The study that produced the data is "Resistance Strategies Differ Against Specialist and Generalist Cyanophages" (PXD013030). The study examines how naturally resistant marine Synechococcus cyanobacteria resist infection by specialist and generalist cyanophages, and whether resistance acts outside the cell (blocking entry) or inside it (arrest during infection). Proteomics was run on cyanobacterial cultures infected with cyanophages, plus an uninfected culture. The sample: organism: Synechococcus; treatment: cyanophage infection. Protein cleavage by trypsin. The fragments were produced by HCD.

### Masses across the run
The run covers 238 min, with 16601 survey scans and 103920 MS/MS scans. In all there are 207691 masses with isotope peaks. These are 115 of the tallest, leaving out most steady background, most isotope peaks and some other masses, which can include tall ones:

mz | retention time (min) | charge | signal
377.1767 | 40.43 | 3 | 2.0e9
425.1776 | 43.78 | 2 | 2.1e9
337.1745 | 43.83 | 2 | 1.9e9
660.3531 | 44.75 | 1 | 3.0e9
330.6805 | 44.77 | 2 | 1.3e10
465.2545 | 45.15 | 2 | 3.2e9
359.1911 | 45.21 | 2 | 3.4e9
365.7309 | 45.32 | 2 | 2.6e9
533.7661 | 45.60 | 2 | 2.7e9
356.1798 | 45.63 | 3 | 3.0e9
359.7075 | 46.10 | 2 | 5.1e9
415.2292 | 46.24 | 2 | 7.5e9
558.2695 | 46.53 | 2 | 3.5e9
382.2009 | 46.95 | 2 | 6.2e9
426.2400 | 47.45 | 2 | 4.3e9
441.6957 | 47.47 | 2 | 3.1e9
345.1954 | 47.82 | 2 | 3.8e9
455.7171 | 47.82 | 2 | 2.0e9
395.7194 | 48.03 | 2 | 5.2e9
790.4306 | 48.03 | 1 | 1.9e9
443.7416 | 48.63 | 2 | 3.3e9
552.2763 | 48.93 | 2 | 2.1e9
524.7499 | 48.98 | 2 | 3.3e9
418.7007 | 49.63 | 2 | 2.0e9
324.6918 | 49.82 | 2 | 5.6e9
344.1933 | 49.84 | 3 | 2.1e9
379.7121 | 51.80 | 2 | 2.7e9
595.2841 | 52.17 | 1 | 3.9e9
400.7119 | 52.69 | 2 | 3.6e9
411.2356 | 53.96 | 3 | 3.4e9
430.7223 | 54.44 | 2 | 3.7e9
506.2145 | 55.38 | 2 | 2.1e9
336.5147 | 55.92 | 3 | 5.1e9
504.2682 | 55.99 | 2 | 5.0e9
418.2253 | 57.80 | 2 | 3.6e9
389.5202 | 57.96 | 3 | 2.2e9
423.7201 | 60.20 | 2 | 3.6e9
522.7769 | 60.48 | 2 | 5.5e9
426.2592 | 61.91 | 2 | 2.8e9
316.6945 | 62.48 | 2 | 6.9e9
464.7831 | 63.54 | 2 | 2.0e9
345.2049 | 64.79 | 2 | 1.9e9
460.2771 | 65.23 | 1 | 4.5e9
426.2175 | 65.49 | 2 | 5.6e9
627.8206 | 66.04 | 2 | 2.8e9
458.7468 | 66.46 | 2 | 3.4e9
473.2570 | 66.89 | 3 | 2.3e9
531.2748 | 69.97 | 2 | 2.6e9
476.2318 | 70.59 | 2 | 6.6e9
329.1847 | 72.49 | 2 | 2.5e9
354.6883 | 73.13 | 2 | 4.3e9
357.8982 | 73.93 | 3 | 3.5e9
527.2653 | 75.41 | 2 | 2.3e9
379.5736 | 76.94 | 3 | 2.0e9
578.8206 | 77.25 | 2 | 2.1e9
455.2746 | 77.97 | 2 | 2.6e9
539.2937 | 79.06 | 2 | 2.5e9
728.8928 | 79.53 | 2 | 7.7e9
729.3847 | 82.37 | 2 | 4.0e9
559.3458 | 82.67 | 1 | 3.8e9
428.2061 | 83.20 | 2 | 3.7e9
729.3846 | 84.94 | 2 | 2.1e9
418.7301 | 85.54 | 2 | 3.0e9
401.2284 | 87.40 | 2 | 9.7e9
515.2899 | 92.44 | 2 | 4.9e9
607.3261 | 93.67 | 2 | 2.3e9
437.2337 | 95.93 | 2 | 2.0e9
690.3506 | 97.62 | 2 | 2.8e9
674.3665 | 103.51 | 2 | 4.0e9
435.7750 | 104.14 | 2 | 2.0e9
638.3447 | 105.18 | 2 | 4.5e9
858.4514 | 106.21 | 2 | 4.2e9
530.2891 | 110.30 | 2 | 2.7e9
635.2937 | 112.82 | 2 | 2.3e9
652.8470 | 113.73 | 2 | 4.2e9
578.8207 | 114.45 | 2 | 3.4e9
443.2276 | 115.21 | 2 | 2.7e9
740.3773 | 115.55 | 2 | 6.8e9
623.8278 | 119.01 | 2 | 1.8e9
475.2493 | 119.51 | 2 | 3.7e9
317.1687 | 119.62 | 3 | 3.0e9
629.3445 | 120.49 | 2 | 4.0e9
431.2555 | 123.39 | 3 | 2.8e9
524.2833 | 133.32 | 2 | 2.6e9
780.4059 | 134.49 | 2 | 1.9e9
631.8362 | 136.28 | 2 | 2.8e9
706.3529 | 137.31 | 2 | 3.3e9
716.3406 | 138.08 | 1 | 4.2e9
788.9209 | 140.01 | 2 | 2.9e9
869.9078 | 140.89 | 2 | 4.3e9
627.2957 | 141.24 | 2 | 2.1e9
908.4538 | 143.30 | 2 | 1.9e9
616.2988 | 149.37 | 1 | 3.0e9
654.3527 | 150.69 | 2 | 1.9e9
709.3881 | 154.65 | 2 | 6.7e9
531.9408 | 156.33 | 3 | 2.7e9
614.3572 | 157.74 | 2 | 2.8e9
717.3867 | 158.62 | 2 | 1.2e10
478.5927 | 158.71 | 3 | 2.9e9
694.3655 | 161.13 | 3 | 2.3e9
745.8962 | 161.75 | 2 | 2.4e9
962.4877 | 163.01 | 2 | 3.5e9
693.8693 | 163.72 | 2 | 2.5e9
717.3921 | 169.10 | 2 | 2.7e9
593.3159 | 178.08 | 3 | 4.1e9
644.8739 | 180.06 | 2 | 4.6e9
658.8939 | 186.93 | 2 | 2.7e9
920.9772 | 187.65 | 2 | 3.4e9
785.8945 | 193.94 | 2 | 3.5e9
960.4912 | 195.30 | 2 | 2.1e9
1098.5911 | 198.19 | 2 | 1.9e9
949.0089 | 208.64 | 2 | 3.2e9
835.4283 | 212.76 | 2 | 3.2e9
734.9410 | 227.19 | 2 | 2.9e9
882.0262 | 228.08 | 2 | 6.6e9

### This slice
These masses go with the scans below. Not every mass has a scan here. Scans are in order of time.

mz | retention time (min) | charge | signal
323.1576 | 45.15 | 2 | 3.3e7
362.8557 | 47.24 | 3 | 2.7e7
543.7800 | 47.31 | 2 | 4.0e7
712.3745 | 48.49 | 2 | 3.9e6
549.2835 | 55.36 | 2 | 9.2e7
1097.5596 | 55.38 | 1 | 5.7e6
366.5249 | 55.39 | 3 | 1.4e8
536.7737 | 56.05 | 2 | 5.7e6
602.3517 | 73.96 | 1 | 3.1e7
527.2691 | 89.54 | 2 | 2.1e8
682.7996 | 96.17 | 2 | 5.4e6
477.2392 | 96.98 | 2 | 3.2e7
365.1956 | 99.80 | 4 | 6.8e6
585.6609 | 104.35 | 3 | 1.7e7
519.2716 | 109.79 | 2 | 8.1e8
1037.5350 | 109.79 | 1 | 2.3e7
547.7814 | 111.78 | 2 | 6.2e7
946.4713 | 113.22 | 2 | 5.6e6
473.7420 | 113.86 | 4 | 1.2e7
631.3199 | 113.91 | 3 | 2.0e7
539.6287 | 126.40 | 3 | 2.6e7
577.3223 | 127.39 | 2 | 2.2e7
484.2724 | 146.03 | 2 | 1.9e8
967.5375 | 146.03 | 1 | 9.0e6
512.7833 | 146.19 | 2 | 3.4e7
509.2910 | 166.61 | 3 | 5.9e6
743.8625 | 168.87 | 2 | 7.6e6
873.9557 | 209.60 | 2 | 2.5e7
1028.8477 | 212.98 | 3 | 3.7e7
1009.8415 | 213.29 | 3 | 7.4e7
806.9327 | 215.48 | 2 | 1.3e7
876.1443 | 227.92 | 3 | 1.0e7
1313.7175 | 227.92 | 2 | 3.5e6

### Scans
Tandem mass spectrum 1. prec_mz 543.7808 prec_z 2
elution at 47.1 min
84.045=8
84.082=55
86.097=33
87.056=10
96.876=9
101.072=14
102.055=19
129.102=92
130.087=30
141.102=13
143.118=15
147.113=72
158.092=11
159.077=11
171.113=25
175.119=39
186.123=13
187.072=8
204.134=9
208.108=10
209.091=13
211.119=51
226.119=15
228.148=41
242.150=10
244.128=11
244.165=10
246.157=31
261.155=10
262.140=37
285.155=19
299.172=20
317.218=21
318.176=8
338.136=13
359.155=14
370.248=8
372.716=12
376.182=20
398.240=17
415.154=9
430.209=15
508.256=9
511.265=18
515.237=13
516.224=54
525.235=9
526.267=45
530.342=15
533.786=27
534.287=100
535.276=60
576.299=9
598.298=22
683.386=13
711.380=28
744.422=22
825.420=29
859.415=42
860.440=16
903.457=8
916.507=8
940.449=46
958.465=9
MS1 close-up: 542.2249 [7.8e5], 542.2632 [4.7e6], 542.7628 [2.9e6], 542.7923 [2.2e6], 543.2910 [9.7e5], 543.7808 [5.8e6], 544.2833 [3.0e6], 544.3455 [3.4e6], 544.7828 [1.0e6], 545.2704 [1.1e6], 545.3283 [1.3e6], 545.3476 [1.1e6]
Annotated peaks: immonium E-H2O (84.045), immonium K-NH3 (84.082), immonium L/I (86.097), immonium N (87.056), immonium E (102.055), y1-H2O (129.102), y1-NH3 (130.087), y1 (147.113), b2-NH3 (211.119), b2 (228.148), y2-H2O (244.128), y2 (262.140), y3-NH3 (359.155), y3 (376.182), y8^2 (430.209), y9^2 (508.256), b5 (511.265), y5 (576.299), b6 (598.298), a7 (683.386), b7 (711.380), b8 (825.420), y8 (859.415), b9 (940.449)
Proposed sequence: ARPGESLNDK
Assignment confidence: 99%
Also possible: none found

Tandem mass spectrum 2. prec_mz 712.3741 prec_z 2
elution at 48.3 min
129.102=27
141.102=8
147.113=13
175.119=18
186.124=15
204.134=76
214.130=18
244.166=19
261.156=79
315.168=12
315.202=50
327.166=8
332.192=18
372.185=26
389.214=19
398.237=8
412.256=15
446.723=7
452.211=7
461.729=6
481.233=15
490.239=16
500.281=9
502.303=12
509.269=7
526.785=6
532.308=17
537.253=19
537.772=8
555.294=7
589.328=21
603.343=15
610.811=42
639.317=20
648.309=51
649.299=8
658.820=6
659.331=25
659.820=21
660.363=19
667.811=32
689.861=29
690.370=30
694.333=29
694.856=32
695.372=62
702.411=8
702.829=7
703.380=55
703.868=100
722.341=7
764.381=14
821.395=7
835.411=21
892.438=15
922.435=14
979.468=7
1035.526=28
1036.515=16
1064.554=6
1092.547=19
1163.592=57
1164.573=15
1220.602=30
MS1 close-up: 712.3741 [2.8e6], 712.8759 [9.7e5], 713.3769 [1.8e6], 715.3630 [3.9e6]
Annotated peaks: y1-H2O (129.102), y1 (147.113), y2-H2O (186.124), y2 (204.134), b2 (214.130), y3-NH3 (315.168), y3 (332.192), b8^2 (446.723), b9-H2O^2 (481.233), b9^2 (490.239), y5 (532.308), b4 (537.253), b10-H2O^2 (537.772), y6 (603.343), b11^2 (610.811), b12^2 (639.317), a6 (694.333), y7 (702.411), precursor-NH3^2 (703.868), b6 (722.341), b7 (821.395), b8 (892.438), b9 (979.468), a10 (1064.554), b10 (1092.547), b11 (1220.602)
Proposed sequence: GRH[Carbamidomethyl]EGQVASLQGK
Assignment confidence: 60%
Also possible: GRHE[Carbamidomethyl]GQVASLQGK (15%); none of these (25%)
Too few site-determining ions to place the modification firmly.

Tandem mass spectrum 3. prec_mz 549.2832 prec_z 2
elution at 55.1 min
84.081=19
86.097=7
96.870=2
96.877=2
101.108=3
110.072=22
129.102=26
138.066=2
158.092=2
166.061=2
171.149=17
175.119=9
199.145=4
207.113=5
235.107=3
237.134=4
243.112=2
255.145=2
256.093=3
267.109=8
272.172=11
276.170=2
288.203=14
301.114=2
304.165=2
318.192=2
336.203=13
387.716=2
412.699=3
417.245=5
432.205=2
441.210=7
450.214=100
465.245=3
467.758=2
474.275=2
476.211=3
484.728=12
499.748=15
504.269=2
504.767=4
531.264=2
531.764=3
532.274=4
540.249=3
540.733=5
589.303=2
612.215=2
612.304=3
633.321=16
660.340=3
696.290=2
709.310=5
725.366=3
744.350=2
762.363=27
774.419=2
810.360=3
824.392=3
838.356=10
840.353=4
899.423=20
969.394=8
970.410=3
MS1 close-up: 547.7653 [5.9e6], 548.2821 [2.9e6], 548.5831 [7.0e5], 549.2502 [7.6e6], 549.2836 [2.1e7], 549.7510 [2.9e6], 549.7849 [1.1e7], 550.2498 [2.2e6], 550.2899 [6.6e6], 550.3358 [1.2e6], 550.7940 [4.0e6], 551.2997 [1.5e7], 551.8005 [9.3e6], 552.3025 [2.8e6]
Annotated peaks: immonium L/I (86.097), immonium H (110.072), y1-NH3 (158.092), a2 (171.149), y1 (175.119), b2 (199.145), int. VH (237.134), int. HE (267.109), y2 (288.203), b3-H2O (318.192), b3 (336.203), y3 (417.245), y7-H2O^2 (441.210), y7^2 (450.214), b4 (465.245), y8^2 (499.748), y4 (532.274), y5 (633.321), y6-H2O (744.350), y6 (762.363), b7 (810.360), y7 (899.423)
Proposed sequence: VVHETDELR
Assignment confidence: 99%
Also possible: none found

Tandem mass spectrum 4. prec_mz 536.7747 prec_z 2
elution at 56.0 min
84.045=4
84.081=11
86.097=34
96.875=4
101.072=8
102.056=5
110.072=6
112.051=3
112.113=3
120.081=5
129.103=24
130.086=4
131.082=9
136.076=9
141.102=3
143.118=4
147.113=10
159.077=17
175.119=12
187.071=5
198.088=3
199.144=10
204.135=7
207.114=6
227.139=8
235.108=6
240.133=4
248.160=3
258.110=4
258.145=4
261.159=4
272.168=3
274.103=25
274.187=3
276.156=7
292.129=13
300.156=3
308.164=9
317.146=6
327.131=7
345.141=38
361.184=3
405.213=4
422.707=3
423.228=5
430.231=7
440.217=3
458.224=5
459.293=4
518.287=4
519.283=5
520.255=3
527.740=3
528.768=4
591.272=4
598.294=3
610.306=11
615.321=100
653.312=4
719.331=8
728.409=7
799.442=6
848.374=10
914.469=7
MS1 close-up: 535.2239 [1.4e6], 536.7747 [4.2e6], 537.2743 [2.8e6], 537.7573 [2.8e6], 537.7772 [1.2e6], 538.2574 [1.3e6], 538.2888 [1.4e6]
Annotated peaks: immonium Q-NH3 (84.045), immonium L/I (86.097), immonium Q (101.072), a2 (131.082), b2 (159.077), y1 (175.119), int. AD (187.071), int. ADA (258.110), b3 (274.103), int. DAI (300.156), y5^2 (308.164), a4 (317.146), b4-H2O (327.131), b4 (345.141), a5 (430.231), b5-H2O (440.217), b5 (458.224), y5-NH3 (598.294), y5 (615.321), y6 (728.409), y7 (799.442), y8 (914.469)
Proposed sequence: SADAIPQQSR
Assignment confidence: 99%
Also possible: none found

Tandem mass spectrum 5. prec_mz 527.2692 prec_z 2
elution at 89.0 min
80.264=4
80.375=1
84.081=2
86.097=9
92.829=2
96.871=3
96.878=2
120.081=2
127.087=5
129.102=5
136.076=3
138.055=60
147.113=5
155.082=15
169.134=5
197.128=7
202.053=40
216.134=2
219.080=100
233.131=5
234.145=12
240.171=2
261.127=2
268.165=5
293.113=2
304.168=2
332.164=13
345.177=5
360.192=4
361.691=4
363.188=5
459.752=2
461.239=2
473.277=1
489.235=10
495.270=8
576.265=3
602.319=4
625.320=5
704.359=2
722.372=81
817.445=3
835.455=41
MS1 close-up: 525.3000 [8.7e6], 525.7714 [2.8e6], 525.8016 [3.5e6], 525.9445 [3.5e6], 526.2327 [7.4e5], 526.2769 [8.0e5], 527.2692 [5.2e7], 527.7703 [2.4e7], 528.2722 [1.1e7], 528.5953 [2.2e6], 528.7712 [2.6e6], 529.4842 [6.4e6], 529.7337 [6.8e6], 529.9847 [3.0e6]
Annotated peaks: immonium K-NH3 (84.081), immonium L/I (86.097), y1-H2O (129.102), immonium Y (136.076), y1 (147.113), b2-CH4SO (155.082), int. PV-CO (169.134), int. PV (197.128), y2-H2O (216.134), b2 (219.080), int. M[Oxidation]L-CO (233.131), y2 (234.145), int. M[Oxidation]L (261.127), b3-CH4SO (268.165), int. YE (293.113), a3 (304.168), b3 (332.164), y3-H2O (345.177), int. PVY (360.192), y6^2 (361.691), y3 (363.188), int. LPVY (473.277), int. PVYE (489.235), precursor-CH4SO^2 (495.270), int. PVYES (576.265), y5 (625.320), y6-H2O (704.359), y6 (722.372), y7-H2O (817.445), y7 (835.455)
Proposed sequence: AM[Oxidation]LPVYESK
Assignment confidence: 99%
Also possible: none found

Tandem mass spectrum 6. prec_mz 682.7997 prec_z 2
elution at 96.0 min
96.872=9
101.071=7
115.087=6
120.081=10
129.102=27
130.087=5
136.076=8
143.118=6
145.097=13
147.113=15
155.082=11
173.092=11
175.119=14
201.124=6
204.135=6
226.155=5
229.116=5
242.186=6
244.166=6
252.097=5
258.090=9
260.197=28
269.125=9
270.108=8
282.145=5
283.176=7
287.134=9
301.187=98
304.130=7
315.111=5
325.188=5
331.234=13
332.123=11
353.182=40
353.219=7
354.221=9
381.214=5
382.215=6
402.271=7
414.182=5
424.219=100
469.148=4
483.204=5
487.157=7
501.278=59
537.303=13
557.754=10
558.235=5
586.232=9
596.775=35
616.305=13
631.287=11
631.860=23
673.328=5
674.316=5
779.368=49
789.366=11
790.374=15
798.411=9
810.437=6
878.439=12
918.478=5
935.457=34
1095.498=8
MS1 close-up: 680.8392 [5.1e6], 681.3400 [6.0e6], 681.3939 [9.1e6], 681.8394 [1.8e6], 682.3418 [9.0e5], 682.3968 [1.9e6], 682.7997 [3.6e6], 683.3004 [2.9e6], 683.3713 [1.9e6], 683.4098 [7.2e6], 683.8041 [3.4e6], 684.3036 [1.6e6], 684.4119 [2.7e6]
Annotated peaks: immonium Y (136.076), y1 (175.119), b3-H2O (252.097), b3 (270.108), int. GPC[Carbamidomethyl] (315.111), int. PC[Carbamidomethyl]GV (414.182), b5-H2O (469.148), b5 (487.157), y5 (501.278), a6 (558.235), b6 (586.232), y11^2 (596.775), y6 (616.305), y7 (779.368), y8 (878.439), y9 (935.457), y10 (1095.498)
Proposed sequence: DGPC[Carbamidomethyl]GVYDPASAR
Assignment confidence: 99%
Also possible: none found

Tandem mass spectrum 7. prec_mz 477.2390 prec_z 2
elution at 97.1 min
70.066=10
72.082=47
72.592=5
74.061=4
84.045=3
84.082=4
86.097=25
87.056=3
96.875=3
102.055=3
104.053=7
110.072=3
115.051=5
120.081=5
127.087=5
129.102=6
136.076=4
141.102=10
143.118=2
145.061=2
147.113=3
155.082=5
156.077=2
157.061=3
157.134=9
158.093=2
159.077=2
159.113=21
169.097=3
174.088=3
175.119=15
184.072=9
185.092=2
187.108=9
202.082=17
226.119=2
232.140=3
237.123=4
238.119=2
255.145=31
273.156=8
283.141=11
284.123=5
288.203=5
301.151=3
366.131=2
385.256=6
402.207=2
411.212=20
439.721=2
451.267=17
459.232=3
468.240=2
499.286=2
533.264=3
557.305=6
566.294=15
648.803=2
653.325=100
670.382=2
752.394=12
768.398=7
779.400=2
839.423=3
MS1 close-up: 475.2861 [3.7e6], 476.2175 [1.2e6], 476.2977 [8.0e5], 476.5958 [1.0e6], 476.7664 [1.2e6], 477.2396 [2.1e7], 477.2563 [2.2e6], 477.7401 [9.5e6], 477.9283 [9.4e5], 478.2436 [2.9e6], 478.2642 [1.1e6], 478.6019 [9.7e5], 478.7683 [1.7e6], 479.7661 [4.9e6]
Annotated peaks: immonium V (72.082), immonium L/I (86.097), a2 (87.056), b2 (115.051), immonium Y (136.076), int. GS (145.061), y1-NH3 (158.093), int. SV-CO (159.113), int. SV-H2O (169.097), a3 (174.088), y1 (175.119), b3-H2O (184.072), int. SV (187.108), b3 (202.082), a4 (273.156), b4-H2O (283.141), y2 (288.203), b4 (301.151), int. SDY (366.131), y7-H2O^2 (411.212), y8-H2O^2 (439.721), y3 (451.267), y4 (566.294), y5 (653.325), y6 (752.394), y7 (839.423)
Proposed sequence: GGSVSDYIR
Assignment confidence: 99%
Also possible: none found

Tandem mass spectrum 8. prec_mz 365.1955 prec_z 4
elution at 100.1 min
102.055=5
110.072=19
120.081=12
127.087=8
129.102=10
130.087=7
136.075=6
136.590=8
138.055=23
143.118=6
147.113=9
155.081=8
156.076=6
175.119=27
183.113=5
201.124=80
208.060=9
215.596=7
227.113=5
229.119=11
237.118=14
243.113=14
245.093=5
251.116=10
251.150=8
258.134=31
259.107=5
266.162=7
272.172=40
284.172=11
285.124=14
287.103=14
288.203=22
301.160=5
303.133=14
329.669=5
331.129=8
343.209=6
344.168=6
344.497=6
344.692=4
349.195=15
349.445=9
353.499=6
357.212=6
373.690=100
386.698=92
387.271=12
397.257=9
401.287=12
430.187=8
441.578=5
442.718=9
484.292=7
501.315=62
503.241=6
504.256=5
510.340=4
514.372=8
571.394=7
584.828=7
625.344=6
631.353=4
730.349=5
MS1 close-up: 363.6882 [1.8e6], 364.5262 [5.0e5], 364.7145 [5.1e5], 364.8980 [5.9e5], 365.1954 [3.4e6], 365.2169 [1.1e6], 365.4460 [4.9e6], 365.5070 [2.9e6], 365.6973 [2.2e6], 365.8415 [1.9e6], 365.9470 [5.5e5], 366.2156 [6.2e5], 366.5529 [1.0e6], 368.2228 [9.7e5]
Annotated peaks: immonium E (102.055), immonium H (110.072), immonium F (120.081), y1-H2O (129.102), y1-NH3 (130.087), y1 (147.113), b2-CH4SO (155.081), y2-H2O (266.162), y2 (284.172), precursor-CH4SO^4 (349.195), precursor-CH4SO^4 isotope (349.445), y3 (397.257), y4 (510.340), y9^2 (584.828)
Proposed sequence: AM[Oxidation]AFREPELLHK
Assignment confidence: 90%
Also possible: none found

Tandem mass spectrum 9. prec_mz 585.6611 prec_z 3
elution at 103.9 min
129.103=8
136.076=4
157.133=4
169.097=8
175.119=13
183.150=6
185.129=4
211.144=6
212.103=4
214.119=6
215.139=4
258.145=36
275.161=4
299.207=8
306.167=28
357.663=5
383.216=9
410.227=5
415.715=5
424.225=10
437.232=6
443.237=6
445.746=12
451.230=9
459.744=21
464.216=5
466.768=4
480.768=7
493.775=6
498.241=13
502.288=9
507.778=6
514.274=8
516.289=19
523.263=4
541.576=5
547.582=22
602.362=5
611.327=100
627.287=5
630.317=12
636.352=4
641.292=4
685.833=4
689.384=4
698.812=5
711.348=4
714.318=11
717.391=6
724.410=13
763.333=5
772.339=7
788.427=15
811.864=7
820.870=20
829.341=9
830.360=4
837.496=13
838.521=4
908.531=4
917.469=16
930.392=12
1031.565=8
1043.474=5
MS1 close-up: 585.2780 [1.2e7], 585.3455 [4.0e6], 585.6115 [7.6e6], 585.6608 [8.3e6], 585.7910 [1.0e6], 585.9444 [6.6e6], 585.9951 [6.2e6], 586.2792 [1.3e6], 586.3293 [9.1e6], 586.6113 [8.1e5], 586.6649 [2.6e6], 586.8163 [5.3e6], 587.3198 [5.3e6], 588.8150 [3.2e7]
Annotated peaks: int. LA-CO (157.133), int. PA (169.097), y1 (175.119), int. LA (185.129), int. PN (212.103), y6^2 (306.167), b7-NH3^2 (415.715), b7^2 (424.225), y4 (443.237), b8-NH3^2 (451.230), b8^2 (459.744), y5 (514.274), b9^2 (516.289), b4 (523.263), y6 (611.327), y7 (724.410), y8 (837.496), y9 (908.531), b9 (1031.565)
Proposed sequence: HKQEPNLALLPAGNPR
Assignment confidence: 99%
Also possible: none found
Likely co-fragmented peptide: IPFDHTLTDSEDAHR, 3+, precursor 585.28. Ions: b2 (211.144), y3 (383.216), y4 (498.241), y5 (627.287), b6 (711.348), y6 (714.318), y7 (829.341), y8 (930.392), y9 (1043.474)

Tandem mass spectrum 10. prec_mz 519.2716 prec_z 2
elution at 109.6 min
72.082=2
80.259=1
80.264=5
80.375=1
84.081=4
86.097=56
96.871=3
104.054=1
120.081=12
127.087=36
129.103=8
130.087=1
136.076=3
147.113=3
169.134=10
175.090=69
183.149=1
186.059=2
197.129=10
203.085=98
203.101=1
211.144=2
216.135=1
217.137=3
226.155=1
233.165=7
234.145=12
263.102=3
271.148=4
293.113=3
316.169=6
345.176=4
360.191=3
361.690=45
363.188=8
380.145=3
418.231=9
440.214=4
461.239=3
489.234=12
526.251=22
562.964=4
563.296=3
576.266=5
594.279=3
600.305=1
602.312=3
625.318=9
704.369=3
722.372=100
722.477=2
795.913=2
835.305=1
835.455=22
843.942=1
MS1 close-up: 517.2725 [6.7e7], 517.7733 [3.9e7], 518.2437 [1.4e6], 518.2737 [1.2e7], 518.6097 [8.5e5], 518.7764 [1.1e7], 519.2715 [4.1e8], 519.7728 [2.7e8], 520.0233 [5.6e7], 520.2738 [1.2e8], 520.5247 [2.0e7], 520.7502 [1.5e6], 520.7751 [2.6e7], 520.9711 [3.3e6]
Relative to scan 5, the neutral mass is about 16.00 Da lighter. Shared peaks include that scan's y1, y2, y3, y5, y6, y6^2 and y7. Moved by the same mass: scan 5's b2 to 203.085, b3 to 316.169.
Annotated peaks: immonium V (72.082), immonium K-NH3 (84.081), immonium L/I (86.097), immonium M (104.054), y1-H2O (129.103), y1-NH3 (130.087), immonium Y (136.076), y1 (147.113), int. PV-CO (169.134), a2 (175.090), int. LP-CO (183.149), int. PV (197.129), b2 (203.085), int. LP (211.144), y2-H2O (216.135), y2 (234.145), int. YE (293.113), b3 (316.169), y3-H2O (345.176), int. PVY (360.191), y6^2 (361.690), y3 (363.188), int. YES (380.145), y7^2 (418.231), int. PVYE (489.234), y4 (526.251), int. PVYES (576.266), y5 (625.318), y6 (722.372), y7 (835.455)
Proposed sequence: AMLPVYESK
Assignment confidence: 99%
Also possible: none found

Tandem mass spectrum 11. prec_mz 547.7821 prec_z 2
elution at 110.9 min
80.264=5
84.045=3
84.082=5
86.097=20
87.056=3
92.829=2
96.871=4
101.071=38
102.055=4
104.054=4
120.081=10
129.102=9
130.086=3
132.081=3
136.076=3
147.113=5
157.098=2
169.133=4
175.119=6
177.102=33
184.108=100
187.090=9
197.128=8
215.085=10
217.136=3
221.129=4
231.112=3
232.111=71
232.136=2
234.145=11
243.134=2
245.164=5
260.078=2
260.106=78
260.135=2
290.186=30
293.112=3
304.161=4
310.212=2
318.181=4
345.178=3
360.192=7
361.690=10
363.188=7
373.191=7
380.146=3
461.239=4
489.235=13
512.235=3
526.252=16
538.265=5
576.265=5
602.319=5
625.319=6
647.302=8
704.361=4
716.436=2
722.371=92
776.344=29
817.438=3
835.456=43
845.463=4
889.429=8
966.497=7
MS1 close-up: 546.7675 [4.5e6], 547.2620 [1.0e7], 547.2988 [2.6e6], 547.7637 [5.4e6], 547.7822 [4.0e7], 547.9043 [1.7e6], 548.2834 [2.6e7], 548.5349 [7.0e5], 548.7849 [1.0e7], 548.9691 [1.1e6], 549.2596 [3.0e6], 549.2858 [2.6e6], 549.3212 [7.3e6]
Relative to scan 10, the neutral mass is about 57.02 Da heavier. Recurring here: that scan's y1, y2, y3, y4, y5, y6, y6^2 and y7. Moved by the same mass: that scan's b2 to 260.106, b3 to 373.191.
Annotated peaks: immonium E-H2O (84.045), immonium K-NH3 (84.082), immonium L/I (86.097), a1 (101.071), immonium E (102.055), immonium M (104.054), y1-H2O (129.102), y1-NH3 (130.086), immonium Y (136.076), y1 (147.113), int. PV-CO (169.133), int. PV (197.128), a2 (232.111), y2 (234.145), b2 (260.106), int. YE (293.112), y5-H2O^2 (304.161), int. LPV (310.212), y3-H2O (345.178), int. PVY (360.192), y6^2 (361.690), y3 (363.188), b3 (373.191), int. YES (380.146), int. PVYE (489.235), y4 (526.252), int. PVYES (576.265), y5 (625.319), y6-H2O (704.361), y6 (722.371), y7 (835.456), y8 (966.497)
Proposed sequence: [Carbamidomethyl]-AMLPVYESK
Assignment confidence: 80%
Also possible: none of these (20%)

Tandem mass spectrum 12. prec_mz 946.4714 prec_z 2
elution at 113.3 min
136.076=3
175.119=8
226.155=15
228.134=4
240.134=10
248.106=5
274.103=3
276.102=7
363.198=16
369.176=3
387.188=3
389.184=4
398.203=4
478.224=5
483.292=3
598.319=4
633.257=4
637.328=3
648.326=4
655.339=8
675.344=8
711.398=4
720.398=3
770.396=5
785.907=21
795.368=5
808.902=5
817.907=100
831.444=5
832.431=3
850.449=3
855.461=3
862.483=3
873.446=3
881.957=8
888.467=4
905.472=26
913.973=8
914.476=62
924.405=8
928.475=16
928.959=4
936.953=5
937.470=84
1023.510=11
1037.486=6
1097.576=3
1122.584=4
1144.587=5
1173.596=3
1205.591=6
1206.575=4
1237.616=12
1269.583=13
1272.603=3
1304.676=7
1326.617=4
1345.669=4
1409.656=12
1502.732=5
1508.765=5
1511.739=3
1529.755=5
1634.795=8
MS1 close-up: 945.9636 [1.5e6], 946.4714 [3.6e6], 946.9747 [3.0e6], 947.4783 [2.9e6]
Annotated peaks: y1 (175.119), int. KP (226.155), b2-H2O (240.134), y3 (363.198), int. AVDT (387.188), int. PKGD (398.203), y4 (478.224), b4 (483.292), int. PKGDSL (598.319), b6-H2O (637.328), y6 (648.326), b6 (655.339), y15-CH4SO^2 (785.907), y7 (795.368), y15-H2O^2 (808.902), y15^2 (817.907), b8 (855.461), y16-NH3^2 (873.446), y16^2 (881.957), precursor-CH4SO^2 (914.476), y8 (924.405), precursor-H2O^2 (937.470), y9 (1037.486), b10 (1097.576), y11 (1237.616), y13 (1409.656), b14-H2O (1511.739), b14 (1529.755), y15 (1634.795)
Proposed sequence: EKPKGDSLLEM[Oxidation]AVDTSR
Assignment confidence: 90%
Also possible: none found

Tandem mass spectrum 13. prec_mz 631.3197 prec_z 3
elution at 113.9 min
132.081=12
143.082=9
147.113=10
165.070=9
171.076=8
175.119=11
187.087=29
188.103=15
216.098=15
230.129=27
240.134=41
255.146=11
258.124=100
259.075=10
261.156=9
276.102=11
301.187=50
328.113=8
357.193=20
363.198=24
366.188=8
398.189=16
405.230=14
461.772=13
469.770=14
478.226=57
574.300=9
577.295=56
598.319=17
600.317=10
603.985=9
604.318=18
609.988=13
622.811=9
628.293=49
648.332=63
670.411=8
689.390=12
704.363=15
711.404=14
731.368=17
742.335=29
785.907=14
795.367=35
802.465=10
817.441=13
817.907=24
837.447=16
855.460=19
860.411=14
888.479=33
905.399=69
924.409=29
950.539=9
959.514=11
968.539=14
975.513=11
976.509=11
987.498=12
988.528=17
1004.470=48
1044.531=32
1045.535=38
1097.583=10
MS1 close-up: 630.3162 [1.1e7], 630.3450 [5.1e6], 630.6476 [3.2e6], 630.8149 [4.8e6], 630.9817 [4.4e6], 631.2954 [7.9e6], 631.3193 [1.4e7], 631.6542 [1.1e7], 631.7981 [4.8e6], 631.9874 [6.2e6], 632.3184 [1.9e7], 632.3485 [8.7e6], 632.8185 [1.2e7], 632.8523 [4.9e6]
The same neutral mass as scan 12, in a different charge state. The peaks in common include scan 12's b10, y1, y3, y4, y6, y7, y8 and y15^2.
Annotated peaks: y1 (175.119), b2-H2O (240.134), y3 (363.198), y7-CH4SO^2 (366.188), y7^2 (398.189), y4 (478.226), y5 (577.295), int. PKGDSL (598.319), precursor-CH4SO^3 (609.988), b11^2 (622.811), y6 (648.332), y7-CH4SO (731.368), y15-CH4SO^2 (785.907), y7 (795.367), y15^2 (817.907), b8-H2O (837.447), b8 (855.460), y8-CH4SO (860.411), y8 (924.409), b9-H2O (950.539), b9 (968.539), b10 (1097.583)
Proposed sequence: EKPKGDSLLEM[Oxidation]AVDTSR
Assignment confidence: 99%
Also possible: none found
Likely co-fragmented peptide: AWVYNPDDPGK, 2+, precursor 631.30. Ions: y1 (147.113), b2 (258.124), y3 (301.187), b3 (357.193), y6 (628.293), y7 (742.335), y8 (905.399), y9 (1004.470)

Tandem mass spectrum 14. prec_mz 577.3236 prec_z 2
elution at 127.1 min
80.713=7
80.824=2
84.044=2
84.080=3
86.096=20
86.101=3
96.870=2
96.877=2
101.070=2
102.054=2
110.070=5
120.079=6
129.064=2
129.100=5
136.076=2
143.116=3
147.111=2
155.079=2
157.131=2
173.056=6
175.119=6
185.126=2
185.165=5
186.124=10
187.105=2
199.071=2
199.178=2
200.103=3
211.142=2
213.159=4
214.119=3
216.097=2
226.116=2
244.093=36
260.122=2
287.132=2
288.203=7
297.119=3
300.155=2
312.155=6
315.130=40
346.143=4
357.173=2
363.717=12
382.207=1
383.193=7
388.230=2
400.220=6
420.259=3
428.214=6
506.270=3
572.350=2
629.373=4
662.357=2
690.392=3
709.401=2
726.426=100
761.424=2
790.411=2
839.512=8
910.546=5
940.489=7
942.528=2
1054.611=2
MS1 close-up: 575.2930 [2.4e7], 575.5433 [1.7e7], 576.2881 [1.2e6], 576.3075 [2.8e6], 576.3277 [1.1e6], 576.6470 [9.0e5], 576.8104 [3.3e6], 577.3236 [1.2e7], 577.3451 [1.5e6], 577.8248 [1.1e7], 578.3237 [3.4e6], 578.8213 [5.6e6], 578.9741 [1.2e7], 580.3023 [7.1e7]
Annotated peaks: immonium L/I (86.096), int. GA-CO (101.070), int. GA (129.064), b2 (173.056), y1 (175.119), int. GAA (200.103), int. AAA (214.119), a3 (216.097), int. PGA (226.116), b3 (244.093), b4-H2O (297.119), b4 (315.130), y8^2 (363.717), y4 (388.230), a5 (400.220), y9^2 (420.259), b5 (428.214), y6 (572.350), y7 (629.373), y8-NH3 (709.401), y8 (726.426), y9 (839.512), y10 (910.546)
Proposed sequence: DGAALPGALAAAR
Assignment confidence: 99%
Also possible: none found

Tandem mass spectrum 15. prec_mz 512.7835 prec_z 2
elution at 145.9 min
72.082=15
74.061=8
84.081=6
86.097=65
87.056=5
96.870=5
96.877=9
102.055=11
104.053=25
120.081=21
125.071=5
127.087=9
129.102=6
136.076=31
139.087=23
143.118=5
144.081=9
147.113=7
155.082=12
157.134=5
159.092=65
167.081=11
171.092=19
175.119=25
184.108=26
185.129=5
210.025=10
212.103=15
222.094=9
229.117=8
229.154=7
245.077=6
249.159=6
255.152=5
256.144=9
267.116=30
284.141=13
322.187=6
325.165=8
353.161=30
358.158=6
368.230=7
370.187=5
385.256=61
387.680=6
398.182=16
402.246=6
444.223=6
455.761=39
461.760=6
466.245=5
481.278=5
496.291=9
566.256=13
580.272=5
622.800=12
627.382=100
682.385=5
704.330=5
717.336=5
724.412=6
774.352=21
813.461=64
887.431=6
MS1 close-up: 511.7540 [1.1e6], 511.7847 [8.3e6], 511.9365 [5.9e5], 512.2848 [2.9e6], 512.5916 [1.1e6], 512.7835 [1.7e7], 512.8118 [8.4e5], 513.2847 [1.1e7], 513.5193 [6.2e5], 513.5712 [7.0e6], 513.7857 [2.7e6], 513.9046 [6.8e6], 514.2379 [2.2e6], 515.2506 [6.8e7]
Annotated peaks: immonium L/I (86.097), a1 (87.056), immonium E (102.055), immonium W (159.092), y1 (175.119), a2 (184.108), b2 (212.103), int. PW-CO (256.144), int. PW (284.141), y3-NH3 (368.230), a3 (370.187), y3 (385.256), b3 (398.182), y7^2 (455.761), y4-H2O (496.291), y5 (627.382), y6 (813.461)
Proposed sequence: [Carbamidomethyl]-GPWLEPLR
Assignment confidence: 90%
Also possible: none found

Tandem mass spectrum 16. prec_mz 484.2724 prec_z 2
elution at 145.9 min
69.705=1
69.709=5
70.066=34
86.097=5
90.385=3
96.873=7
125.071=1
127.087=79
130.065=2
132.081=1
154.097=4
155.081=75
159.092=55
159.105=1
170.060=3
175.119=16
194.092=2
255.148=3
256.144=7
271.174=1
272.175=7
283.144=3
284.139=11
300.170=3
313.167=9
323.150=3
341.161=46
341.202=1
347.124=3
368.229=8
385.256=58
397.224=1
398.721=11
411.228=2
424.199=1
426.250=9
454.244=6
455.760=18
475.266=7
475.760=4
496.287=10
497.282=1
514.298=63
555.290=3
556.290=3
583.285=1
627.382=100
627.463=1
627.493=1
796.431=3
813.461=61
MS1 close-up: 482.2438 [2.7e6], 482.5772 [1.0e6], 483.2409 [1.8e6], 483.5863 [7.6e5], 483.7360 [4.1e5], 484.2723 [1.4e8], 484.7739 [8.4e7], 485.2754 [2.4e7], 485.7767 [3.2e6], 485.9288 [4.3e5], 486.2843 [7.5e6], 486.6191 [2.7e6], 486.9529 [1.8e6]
Relative to scan 15, the neutral mass is about 57.02 Da lighter. Shared peaks include that scan's y1, y3, y5, y6 and y7^2. Moved by the same mass: scan 15's b2 to 155.081, b3 to 341.161.
Annotated peaks: immonium P (70.066), immonium L/I (86.097), a2 (127.087), b2 (155.081), immonium W (159.092), y1 (175.119), int. PW-CO (256.144), y2-NH3 (271.174), int. WL-CO (272.175), int. PW (284.139), int. WL (300.170), a3 (313.167), b3-H2O (323.150), b3 (341.161), y3-NH3 (368.229), y3 (385.256), int. PWL (397.224), y6-NH3^2 (398.721), a4 (426.250), b4 (454.244), y7^2 (455.760), precursor-H2O^2 (475.266), precursor-NH3^2 (475.760), y4-H2O (496.287), y4 (514.298), a5 (555.290), b5 (583.285), y5 (627.382), y6-NH3 (796.431), y6 (813.461)
Proposed sequence: GPWLEPLR
Assignment confidence: 99%
Also possible: none found

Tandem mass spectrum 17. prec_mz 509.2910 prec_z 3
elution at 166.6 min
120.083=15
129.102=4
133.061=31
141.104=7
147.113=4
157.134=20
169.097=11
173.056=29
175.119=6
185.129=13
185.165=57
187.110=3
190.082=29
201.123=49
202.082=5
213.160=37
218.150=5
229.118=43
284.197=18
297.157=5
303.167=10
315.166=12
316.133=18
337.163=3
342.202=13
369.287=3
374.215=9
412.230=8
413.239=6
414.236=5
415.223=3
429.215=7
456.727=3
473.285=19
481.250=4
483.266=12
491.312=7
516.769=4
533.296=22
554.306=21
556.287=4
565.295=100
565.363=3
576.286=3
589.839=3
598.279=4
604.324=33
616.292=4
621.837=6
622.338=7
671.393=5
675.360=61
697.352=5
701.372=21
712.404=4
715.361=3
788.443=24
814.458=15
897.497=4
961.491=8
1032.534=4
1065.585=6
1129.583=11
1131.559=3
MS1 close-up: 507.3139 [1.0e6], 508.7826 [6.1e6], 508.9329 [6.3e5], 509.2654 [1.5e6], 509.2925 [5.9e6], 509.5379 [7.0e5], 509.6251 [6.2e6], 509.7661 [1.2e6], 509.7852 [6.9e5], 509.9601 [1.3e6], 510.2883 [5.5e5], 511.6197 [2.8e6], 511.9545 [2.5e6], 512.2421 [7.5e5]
Annotated peaks: immonium F (120.083), y1-H2O (129.102), y1 (147.113), int. LA-CO (157.134), int. PA (169.097), int. LA (185.129), a2 (185.165), y2-NH3 (201.123), b2 (213.160), y2 (218.150), b3 (284.197), int. PAM[Oxidation] (316.133), int. AAGH (337.163), y4 (412.230), int. IPAM[Oxidation] (429.215), y9^2 (481.250), y5 (483.266), y10^2 (516.769), y11-CH4SO^2 (533.296), y6 (554.306), y11^2 (565.295), int. PAM[Oxidation]LF (576.286), y12-CH4SO^2 (589.839), y12^2 (621.837), y12^2 isotope (622.338), y7 (701.372), b7 (712.404), y8 (814.458), y9-CH4SO (897.497), y9 (961.491), y10 (1032.534), y11-CH4SO (1065.585), y11 (1129.583)
Proposed sequence: VLAIPAM[Oxidation]LFAAGHAK
Assignment confidence: 99%
Also possible: none found
Likely co-fragmented peptide: DLLAMVQAR, 2+, precursor 508.78. Ions: y1 (175.119), b2 (229.118), b3 (342.202), y3 (374.215), b4 (413.239), y4 (473.285), y5 (604.324), y6 (675.360), y7 (788.443)

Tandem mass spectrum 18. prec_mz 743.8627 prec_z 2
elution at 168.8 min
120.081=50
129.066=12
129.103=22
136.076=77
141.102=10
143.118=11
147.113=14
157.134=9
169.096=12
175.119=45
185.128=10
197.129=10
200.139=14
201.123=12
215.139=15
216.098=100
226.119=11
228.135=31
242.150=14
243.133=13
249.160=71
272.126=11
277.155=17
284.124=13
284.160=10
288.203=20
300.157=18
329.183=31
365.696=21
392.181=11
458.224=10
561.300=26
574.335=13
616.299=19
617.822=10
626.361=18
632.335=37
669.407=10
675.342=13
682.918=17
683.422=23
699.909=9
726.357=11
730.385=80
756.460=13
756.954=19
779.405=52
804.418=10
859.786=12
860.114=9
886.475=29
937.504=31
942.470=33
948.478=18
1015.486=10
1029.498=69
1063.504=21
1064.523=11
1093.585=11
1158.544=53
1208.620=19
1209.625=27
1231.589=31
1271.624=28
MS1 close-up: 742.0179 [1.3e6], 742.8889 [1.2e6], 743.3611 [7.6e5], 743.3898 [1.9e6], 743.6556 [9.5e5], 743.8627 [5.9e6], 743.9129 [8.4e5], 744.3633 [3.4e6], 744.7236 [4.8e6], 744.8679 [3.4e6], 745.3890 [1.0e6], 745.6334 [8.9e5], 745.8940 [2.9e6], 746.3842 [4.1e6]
Annotated peaks: immonium F (120.081), immonium Y (136.076), y1 (175.119), int. NL-CO (200.139), int. LE-CO (215.139), b2 (216.098), int. NL (228.135), int. LE (243.133), y2 (288.203), int. GEL (300.157), b3 (329.183), b4 (458.224), y5 (561.300), y6 (632.335), y7 (779.405), y8 (942.470), y9 (1029.498), y10 (1158.544), y11 (1271.624)
Proposed sequence: TNLESYFASGELR
Assignment confidence: 99%
Also possible: none found

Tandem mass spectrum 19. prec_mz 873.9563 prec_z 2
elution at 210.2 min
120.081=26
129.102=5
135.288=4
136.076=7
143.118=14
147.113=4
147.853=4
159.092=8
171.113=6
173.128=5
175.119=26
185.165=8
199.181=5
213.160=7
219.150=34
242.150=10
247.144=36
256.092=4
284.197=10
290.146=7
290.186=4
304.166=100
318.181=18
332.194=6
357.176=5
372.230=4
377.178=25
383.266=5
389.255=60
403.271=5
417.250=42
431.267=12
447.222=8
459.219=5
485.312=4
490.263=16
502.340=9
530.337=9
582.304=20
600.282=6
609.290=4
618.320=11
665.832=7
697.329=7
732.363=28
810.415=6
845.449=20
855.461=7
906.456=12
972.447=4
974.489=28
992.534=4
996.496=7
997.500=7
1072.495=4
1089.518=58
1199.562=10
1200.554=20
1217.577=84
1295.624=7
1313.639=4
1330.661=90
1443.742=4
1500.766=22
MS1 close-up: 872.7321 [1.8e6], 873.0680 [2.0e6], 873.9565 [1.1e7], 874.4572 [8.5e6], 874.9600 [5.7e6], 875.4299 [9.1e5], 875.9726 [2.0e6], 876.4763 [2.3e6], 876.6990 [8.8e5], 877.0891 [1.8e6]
Annotated peaks: immonium F (120.081), int. GI-CO (143.118), int. GI (171.113), y1 (175.119), a2 (219.150), int. IQ (242.150), b2 (247.144), int. GII (284.197), y2 (290.146), b3 (304.166), int. FGI (318.181), int. IQD (357.176), y3 (377.178), a4 (389.255), b4 (417.250), int. FGII (431.267), y4 (490.263), a5 (502.340), b5 (530.337), y10-H2O^2 (600.282), y10^2 (609.290), y5 (618.320), y11^2 (665.832), y6 (732.363), y7 (845.449), y8 (974.489), y9-NH3 (1072.495), y9 (1089.518), y10-H2O (1199.562), y10-NH3 (1200.554), y10 (1217.577), y11-NH3 (1313.639), y11 (1330.661), y12 (1443.742), y13 (1500.766)
Proposed sequence: VFGIIQDELNQLSDR
Assignment confidence: 99%
Also possible: none found

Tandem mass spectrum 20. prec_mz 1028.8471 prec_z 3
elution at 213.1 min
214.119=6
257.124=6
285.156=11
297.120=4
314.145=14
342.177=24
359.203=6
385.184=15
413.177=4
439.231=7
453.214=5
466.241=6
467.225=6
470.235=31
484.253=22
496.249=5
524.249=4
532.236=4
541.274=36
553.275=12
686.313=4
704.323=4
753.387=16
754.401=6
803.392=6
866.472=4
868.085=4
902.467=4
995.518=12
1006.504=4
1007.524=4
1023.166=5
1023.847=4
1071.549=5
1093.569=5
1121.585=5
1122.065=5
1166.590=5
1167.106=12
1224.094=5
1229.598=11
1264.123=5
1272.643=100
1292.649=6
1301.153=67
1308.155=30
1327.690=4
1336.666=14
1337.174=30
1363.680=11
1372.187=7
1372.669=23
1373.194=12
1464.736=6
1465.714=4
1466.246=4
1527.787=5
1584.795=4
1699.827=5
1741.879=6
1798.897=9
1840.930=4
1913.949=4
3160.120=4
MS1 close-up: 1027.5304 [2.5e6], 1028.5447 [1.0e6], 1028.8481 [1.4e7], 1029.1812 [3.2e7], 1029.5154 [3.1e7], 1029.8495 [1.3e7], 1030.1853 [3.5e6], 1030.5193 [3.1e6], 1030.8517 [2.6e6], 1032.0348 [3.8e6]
Annotated peaks: b2 (214.119), int. QQ (257.124), int. GQQ (314.145), b3 (342.177), int. GQQA (385.184), b4-NH3 (453.214), y3 (466.241), b4 (470.235), b5-NH3 (524.249), b5 (541.274), y4 (553.275), y6 (753.387), y7 (866.472), y8 (995.518), precursor-NH3^3 (1023.166), b21^2 (1166.590), y21^2 (1224.094), y22-NH3^2 (1264.123), y22^2 (1272.643), b24-H2O^2 (1301.153), y23^2 (1308.155), y24-NH3^2 (1363.680), y24^2 (1372.187), y26^2 (1464.736), y12 (1527.787), y14 (1741.879), y15 (1840.930)
Proposed sequence: [Carbamidomethyl]-VGQQAPDFTATAVVDQEFKEISLSQYR
Assignment confidence: 85%
Also possible: none of these (15%)

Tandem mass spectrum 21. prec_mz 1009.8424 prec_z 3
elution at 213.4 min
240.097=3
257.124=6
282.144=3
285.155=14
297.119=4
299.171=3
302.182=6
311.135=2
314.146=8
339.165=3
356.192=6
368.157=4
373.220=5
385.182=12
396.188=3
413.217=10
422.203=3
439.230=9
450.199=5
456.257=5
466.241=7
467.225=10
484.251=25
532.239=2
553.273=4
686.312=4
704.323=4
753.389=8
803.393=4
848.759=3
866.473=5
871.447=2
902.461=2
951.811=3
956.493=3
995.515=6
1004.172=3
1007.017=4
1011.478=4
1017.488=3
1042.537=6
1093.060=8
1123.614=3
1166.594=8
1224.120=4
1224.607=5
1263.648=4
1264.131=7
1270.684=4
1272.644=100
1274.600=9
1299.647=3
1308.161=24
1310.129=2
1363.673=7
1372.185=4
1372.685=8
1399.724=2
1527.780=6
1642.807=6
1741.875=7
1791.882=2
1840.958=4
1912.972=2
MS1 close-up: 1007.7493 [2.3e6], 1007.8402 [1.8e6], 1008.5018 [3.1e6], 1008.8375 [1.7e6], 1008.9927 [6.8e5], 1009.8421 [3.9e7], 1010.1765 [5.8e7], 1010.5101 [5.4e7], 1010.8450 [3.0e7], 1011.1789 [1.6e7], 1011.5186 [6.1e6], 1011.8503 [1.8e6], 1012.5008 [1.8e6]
Relative to scan 20, the neutral mass is about 57.01 Da lighter. The peaks in common include that scan's y7, y8, y12, y14, y15, y22^2, y23^2 and y24^2. Shifted by that mass: that scan's b3 to 285.155, b4 to 413.217, b5 to 484.251.
Annotated peaks: int. QQ (257.124), b3 (285.155), int. GQQ (314.146), int. GQQA (385.182), b4-NH3 (396.188), b4 (413.217), a5 (456.257), y3 (466.241), b5-NH3 (467.225), b5 (484.251), int. PDFTA (532.239), y4 (553.273), y6 (753.389), y7 (866.473), y14^2 (871.447), y16^2 (956.493), y8 (995.515), precursor-NH3^3 (1004.172), y17^2 (1007.017), y18^2 (1042.537), y19^2 (1093.060), y9 (1123.614), y20^2 (1166.594), y22-NH3^2 (1264.131), y10 (1270.684), y22^2 (1272.644), y23-NH3^2 (1299.647), y23^2 (1308.161), y24-NH3^2 (1363.673), y24^2 (1372.185), y24^2 isotope (1372.685), y11 (1399.724), y12 (1527.780), y13 (1642.807), y14 (1741.875), y15 (1840.958)
Proposed sequence: VGQQAPDFTATAVVDQEFKEISLSQYR
Assignment confidence: 99%
Also possible: none found

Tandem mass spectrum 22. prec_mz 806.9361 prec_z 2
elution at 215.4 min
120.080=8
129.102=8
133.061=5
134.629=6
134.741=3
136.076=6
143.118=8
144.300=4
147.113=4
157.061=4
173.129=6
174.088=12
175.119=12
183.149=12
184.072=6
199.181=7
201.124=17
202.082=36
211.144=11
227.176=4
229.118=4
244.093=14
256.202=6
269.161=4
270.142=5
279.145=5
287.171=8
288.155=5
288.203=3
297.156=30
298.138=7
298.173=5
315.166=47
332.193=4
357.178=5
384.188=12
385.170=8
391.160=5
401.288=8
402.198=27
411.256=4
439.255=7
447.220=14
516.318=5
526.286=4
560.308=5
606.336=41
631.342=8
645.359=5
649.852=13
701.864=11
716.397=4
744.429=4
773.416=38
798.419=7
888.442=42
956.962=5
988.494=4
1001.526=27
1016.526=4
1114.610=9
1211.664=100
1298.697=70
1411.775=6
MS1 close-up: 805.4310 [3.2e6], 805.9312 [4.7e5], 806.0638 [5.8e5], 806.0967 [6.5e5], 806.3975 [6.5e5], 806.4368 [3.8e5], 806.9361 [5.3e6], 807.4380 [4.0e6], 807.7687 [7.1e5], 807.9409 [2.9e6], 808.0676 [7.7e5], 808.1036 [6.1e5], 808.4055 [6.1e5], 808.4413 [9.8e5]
Annotated peaks: int. SI-CO (173.129), a2 (174.088), y1 (175.119), int. PL-CO (183.149), b2-H2O (184.072), int. LL-CO (199.181), int. SI (201.124), b2 (202.082), int. PL (211.144), int. LL (227.176), int. LD (229.118), int. DGA (244.093), a3 (287.171), int. SIS (288.155), y2 (288.203), b3-H2O (297.156), b3-NH3 (298.138), b3 (315.166), int. LDGA (357.178), b4-H2O (384.188), b4-NH3 (385.170), y3 (401.288), b4 (402.198), int. PLLD (439.255), y4 (516.318), y11^2 (606.336), y5 (645.359), y12^2 (649.852), y6 (716.397), y7 (773.416), precursor-NH3^2 (798.419), y8 (888.442), y9 (1001.526), y10 (1114.610), y11 (1211.664), y12 (1298.697), y13 (1411.775)
Proposed sequence: NSISPLLDGAEDLLR
Assignment confidence: 90%
Also possible: none found

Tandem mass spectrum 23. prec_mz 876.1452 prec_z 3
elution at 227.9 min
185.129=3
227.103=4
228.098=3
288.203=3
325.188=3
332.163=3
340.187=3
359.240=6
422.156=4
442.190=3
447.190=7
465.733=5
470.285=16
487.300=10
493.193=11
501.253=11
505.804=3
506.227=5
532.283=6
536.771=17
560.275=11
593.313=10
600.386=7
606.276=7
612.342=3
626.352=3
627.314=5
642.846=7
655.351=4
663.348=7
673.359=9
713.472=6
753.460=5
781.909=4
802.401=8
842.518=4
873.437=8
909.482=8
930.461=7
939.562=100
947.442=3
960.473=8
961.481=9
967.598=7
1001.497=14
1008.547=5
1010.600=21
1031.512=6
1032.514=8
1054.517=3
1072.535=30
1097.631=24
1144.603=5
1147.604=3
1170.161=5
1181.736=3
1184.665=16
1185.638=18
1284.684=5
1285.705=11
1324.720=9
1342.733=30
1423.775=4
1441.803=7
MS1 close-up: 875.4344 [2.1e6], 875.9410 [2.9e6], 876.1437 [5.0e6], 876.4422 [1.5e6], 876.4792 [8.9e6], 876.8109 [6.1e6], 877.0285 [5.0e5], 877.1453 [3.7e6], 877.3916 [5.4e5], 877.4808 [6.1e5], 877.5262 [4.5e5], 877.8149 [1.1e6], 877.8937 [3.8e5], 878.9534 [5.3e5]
Annotated peaks: b2 (185.129), int. PE (227.103), y2 (288.203), b3 (332.163), int. PEL (340.187), y3 (359.240), b4 (447.190), y8^2 (470.285), y4 (487.300), y9^2 (505.804), a5 (532.283), b5 (560.275), y5 (600.386), b6-H2O (655.351), b6 (673.359), y6 (713.472), b7 (802.401), y7 (842.518), b8 (873.437), b9 (930.461), y8 (939.562), b10 (1001.497), y9 (1010.600), b11-H2O (1054.517), b11 (1072.535), y10 (1097.631), y11 (1184.665), b13 (1284.684), y12 (1285.705), y13-H2O (1324.720), y13 (1342.733), y14 (1441.803)
Proposed sequence: LAM[Oxidation]DLLEAGAALVGTSSAPELLQALR
Assignment confidence: 99%
Also possible: none found

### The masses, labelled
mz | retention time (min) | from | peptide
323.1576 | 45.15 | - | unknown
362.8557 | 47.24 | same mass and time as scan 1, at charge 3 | ARPGESLNDK
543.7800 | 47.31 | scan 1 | ARPGESLNDK
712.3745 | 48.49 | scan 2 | GRH[Carbamidomethyl]EGQVASLQGK (uncertain)
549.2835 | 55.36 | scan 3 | VVHETDELR
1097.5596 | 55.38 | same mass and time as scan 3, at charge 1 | VVHETDELR
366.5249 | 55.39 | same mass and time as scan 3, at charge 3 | VVHETDELR
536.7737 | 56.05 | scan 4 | SADAIPQQSR
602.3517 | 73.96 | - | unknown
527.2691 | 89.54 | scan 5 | AM[Oxidation]LPVYESK
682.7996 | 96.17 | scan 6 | DGPC[Carbamidomethyl]GVYDPASAR
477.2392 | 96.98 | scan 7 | GGSVSDYIR
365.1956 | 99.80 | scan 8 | AM[Oxidation]AFREPELLHK
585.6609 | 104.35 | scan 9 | HKQEPNLALLPAGNPR
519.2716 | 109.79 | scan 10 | AMLPVYESK
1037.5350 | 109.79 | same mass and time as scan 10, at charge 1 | AMLPVYESK
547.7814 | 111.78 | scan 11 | [Carbamidomethyl]-AMLPVYESK (uncertain)
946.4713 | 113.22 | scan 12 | EKPKGDSLLEM[Oxidation]AVDTSR
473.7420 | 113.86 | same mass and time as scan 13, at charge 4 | EKPKGDSLLEM[Oxidation]AVDTSR
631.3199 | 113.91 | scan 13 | EKPKGDSLLEM[Oxidation]AVDTSR
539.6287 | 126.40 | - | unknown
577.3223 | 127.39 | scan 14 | DGAALPGALAAAR
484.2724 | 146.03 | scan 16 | GPWLEPLR
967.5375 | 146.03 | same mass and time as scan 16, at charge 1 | GPWLEPLR
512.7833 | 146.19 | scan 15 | [Carbamidomethyl]-GPWLEPLR
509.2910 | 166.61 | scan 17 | VLAIPAM[Oxidation]LFAAGHAK
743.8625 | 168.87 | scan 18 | TNLESYFASGELR
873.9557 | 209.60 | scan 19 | VFGIIQDELNQLSDR
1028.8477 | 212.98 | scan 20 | [Carbamidomethyl]-VGQQAPDFTATAVVDQEFKEISLSQYR
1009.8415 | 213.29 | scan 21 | VGQQAPDFTATAVVDQEFKEISLSQYR
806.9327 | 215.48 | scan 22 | NSISPLLDGAEDLLR
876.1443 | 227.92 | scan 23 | LAM[Oxidation]DLLEAGAALVGTSSAPELLQALR
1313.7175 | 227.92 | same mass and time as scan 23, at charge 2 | LAM[Oxidation]DLLEAGAALVGTSSAPELLQALR